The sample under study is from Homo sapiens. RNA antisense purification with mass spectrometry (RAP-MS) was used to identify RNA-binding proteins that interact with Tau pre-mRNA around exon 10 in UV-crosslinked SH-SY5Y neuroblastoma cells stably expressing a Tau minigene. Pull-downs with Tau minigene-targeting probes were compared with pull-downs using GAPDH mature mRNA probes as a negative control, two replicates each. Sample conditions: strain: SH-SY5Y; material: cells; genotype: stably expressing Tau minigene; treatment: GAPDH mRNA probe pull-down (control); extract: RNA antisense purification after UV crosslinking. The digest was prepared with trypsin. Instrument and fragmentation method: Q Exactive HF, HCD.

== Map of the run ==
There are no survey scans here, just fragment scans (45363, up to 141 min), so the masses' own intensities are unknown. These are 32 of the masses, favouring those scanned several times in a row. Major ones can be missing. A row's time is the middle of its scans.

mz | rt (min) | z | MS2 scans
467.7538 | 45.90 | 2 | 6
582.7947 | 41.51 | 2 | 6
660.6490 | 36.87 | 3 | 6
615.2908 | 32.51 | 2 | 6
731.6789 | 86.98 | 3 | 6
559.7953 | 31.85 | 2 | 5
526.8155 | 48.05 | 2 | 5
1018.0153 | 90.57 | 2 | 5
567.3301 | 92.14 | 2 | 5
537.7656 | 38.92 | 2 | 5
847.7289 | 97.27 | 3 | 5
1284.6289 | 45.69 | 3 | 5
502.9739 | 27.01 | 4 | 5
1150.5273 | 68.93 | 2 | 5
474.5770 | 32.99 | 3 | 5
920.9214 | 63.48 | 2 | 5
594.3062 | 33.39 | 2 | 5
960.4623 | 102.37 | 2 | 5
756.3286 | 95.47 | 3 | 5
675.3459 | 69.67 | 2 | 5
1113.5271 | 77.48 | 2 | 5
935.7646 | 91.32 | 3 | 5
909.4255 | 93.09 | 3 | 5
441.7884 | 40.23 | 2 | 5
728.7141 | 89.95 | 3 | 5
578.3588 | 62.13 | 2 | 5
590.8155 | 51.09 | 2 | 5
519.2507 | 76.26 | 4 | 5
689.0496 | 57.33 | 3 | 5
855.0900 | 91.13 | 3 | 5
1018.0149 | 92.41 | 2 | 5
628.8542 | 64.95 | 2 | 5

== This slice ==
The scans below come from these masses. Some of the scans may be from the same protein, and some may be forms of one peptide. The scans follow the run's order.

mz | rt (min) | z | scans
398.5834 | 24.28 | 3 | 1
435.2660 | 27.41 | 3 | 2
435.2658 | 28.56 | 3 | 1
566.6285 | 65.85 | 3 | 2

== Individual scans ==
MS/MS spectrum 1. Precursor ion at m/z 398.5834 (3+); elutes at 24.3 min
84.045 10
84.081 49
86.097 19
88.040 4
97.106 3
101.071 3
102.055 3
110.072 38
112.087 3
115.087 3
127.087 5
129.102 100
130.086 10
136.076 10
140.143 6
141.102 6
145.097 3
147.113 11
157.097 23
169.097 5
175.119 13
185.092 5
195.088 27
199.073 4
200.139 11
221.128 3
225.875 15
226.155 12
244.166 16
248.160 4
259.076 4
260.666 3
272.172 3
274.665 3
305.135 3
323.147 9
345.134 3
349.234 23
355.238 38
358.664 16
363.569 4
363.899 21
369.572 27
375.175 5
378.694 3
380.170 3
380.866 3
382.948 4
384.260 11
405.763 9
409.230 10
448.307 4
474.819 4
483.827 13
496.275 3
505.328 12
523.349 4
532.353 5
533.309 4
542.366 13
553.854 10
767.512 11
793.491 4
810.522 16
Candidates:
* SPAKPK[Carbamyl]AVKPK - medium
Peak identities:
84.045 10 unknown
84.081 49 Imm-K-NH3
86.097 19 unknown
88.040 4 unknown
97.106 3 unknown
101.071 3 unknown
102.055 3 unknown
110.072 38 unknown
112.087 3 unknown
115.087 3 unknown
127.087 5 unknown
129.102 100 y1-H2O
130.086 10 y1-NH3
136.076 10 unknown
140.143 6 unknown
141.102 6 unknown
145.097 3 unknown
147.113 11 y1
157.097 23 a2
169.097 5 unknown
175.119 13 unknown
185.092 5 b2
195.088 27 unknown
199.073 4 unknown
200.139 11 unknown
221.128 3 unknown
225.875 15 unknown
226.155 12 y2-H2O
244.166 16 y2
248.160 4 unknown
259.076 4 unknown
260.666 3 unknown
272.172 3 unknown
274.665 3 unknown
305.135 3 unknown
323.147 9 unknown
345.134 3 unknown
349.234 23 unknown
355.238 38 y3-NH3
358.664 16 unknown
363.569 4 unknown
363.899 21 unknown
369.572 27 y10(3+)
375.175 5 unknown
378.694 3 unknown
380.170 3 unknown
380.866 3 unknown
382.948 4 unknown
384.260 11 unknown
405.763 9 y7(2+)
409.230 10 unknown
448.307 4 unknown
474.819 4 unknown
483.827 13 unknown
496.275 3 unknown
505.328 12 y9(2+)
523.349 4 unknown
532.353 5 unknown
533.309 4 unknown
542.366 13 y5
553.854 10 y10(2+)
767.512 11 unknown
793.491 4 y7-NH3
810.522 16 y7

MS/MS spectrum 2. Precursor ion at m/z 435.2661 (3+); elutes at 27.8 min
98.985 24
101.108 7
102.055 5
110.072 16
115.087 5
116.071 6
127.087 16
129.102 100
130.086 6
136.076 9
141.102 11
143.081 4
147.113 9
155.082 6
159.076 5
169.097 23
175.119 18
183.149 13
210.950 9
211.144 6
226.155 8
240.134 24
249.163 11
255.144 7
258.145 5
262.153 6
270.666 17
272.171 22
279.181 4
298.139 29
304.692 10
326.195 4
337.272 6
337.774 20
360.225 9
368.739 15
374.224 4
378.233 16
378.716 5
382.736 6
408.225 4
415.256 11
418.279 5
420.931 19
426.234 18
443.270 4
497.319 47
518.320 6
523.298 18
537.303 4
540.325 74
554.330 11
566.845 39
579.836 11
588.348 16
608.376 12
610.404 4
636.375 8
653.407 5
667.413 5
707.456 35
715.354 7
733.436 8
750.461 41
Candidates:
* KPAEKPLPK[Carbamyl]PR - fairly high
Peak identities:
98.985 24 unknown
101.108 7 a1
102.055 5 Imm-E
110.072 16 unknown
115.087 5 unknown
116.071 6 unknown
127.087 16 unknown
129.102 100 unknown
130.086 6 unknown
136.076 9 unknown
141.102 11 unknown
143.081 4 unknown
147.113 9 unknown
155.082 6 unknown
159.076 5 unknown
169.097 23 unknown
175.119 18 y1
183.149 13 unknown
210.950 9 unknown
211.144 6 unknown
226.155 8 b2
240.134 24 unknown
249.163 11 unknown
255.144 7 y2-NH3
258.145 5 unknown
262.153 6 y4-NH3(2+)
270.666 17 y4(2+)
272.171 22 y2
279.181 4 b3-H2O
298.139 29 int. PAE
304.692 10 unknown
326.195 4 b6(2+)
337.272 6 unknown
337.774 20 unknown
360.225 9 unknown
368.739 15 unknown
374.224 4 b7-NH3(2+)
378.233 16 unknown
378.716 5 unknown
382.736 6 b7(2+)
408.225 4 b4-H2O
415.256 11 unknown
418.279 5 unknown
420.931 19 unknown
426.234 18 b4
443.270 4 y3
497.319 47 unknown
518.320 6 unknown
523.298 18 y4-NH3
537.303 4 b5-NH3
540.325 74 y4
554.330 11 b5
566.845 39 unknown
579.836 11 y10-NH3(2+)
588.348 16 y10(2+)
608.376 12 unknown
610.404 4 unknown
636.375 8 int. PAEKPL
653.407 5 y5
667.413 5 unknown
707.456 35 unknown
715.354 7 unknown
733.436 8 y6-NH3
750.461 41 y6

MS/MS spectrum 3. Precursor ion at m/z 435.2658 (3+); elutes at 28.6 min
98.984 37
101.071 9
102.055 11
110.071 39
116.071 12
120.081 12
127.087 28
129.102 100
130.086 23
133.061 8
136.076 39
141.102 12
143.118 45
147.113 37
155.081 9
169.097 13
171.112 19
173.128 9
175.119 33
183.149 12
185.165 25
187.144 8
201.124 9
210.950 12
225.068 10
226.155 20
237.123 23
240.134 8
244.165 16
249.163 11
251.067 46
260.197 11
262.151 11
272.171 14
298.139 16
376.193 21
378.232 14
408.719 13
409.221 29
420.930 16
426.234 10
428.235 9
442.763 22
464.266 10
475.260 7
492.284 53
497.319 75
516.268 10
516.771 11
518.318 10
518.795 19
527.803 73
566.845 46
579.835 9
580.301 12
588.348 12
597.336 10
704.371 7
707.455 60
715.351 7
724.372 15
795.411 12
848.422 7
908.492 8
The same precursor as scan 2. A modification may sit on another residue here, which would move the fragments between the two sites. The peaks in common include that scan's b2, b4, y1, y2 and y10(2+).
Candidates:
* KPAEK[Carbamyl]PLPKPR - fairly high
* K[Carbamyl]PAEKPLPKPR - very low
The fragments leave the site open.
Peak identities for the leading candidate:
98.984 37 unknown
101.071 9 unknown
102.055 11 Imm-E
110.071 39 unknown
116.071 12 unknown
120.081 12 unknown
127.087 28 unknown
129.102 100 unknown
130.086 23 unknown
133.061 8 unknown
136.076 39 unknown
141.102 12 unknown
143.118 45 unknown
147.113 37 unknown
155.081 9 unknown
169.097 13 unknown
171.112 19 unknown
173.128 9 unknown
175.119 33 y1
183.149 12 unknown
185.165 25 unknown
187.144 8 unknown
201.124 9 unknown
210.950 12 unknown
225.068 10 unknown
226.155 20 b2
237.123 23 unknown
240.134 8 unknown
244.165 16 unknown
249.163 11 y4(2+)
251.067 46 unknown
260.197 11 unknown
262.151 11 unknown
272.171 14 y2
298.139 16 unknown
376.193 21 unknown
378.232 14 unknown
408.719 13 unknown
409.221 29 unknown
420.930 16 unknown
426.234 10 b4
428.235 9 unknown
442.763 22 unknown
464.266 10 unknown
475.260 7 unknown
492.284 53 unknown
497.319 75 y4
516.268 10 unknown
516.771 11 unknown
518.318 10 unknown
518.795 19 unknown
527.803 73 unknown
566.845 46 unknown
579.835 9 y10-NH3(2+)
580.301 12 unknown
588.348 12 y10(2+)
597.336 10 b5
704.371 7 unknown
707.455 60 y6
715.351 7 unknown
724.372 15 unknown
795.411 12 unknown
848.422 7 unknown
908.492 8 unknown

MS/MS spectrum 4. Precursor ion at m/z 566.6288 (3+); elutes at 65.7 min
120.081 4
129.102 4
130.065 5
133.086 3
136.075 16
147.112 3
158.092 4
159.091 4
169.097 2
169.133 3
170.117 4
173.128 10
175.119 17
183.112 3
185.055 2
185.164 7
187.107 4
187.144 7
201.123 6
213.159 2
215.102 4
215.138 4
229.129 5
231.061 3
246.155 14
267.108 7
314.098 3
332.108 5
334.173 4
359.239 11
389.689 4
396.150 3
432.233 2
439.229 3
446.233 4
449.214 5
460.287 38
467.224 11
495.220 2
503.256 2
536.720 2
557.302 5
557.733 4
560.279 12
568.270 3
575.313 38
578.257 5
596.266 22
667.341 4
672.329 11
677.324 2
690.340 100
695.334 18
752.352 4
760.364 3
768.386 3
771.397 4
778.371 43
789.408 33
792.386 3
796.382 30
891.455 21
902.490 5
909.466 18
Candidates: no confident match

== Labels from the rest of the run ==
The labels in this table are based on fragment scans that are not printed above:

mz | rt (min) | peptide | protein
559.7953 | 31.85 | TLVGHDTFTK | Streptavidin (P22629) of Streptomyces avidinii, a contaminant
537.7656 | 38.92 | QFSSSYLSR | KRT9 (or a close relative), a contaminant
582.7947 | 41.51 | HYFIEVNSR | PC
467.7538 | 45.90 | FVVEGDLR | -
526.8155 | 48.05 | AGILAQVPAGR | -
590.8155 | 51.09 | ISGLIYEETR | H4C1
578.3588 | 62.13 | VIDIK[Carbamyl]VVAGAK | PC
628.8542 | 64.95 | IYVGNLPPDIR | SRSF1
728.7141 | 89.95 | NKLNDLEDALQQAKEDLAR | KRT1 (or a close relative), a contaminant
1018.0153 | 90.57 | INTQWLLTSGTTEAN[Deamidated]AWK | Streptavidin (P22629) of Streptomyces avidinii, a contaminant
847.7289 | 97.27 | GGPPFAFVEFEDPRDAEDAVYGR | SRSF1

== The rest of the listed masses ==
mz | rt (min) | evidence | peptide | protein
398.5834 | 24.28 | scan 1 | SPAKPK[Carbamyl]AVKPK (uncertain) | H1-5, if the peptide is right
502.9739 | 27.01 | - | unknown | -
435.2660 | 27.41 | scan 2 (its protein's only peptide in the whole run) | KPAEKPLPK[Carbamyl]PR | HDGFL2 (rests on one peptide)
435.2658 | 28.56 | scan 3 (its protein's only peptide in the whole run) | KPAEK[Carbamyl]PLPKPR (site uncertain) | HDGFL2 (rests on one peptide)
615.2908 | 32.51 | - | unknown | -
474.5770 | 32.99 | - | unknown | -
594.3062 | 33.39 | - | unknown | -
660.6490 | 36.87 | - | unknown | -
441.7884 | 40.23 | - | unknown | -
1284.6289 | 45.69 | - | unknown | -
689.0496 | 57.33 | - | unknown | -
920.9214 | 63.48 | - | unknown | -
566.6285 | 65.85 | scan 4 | unknown | -
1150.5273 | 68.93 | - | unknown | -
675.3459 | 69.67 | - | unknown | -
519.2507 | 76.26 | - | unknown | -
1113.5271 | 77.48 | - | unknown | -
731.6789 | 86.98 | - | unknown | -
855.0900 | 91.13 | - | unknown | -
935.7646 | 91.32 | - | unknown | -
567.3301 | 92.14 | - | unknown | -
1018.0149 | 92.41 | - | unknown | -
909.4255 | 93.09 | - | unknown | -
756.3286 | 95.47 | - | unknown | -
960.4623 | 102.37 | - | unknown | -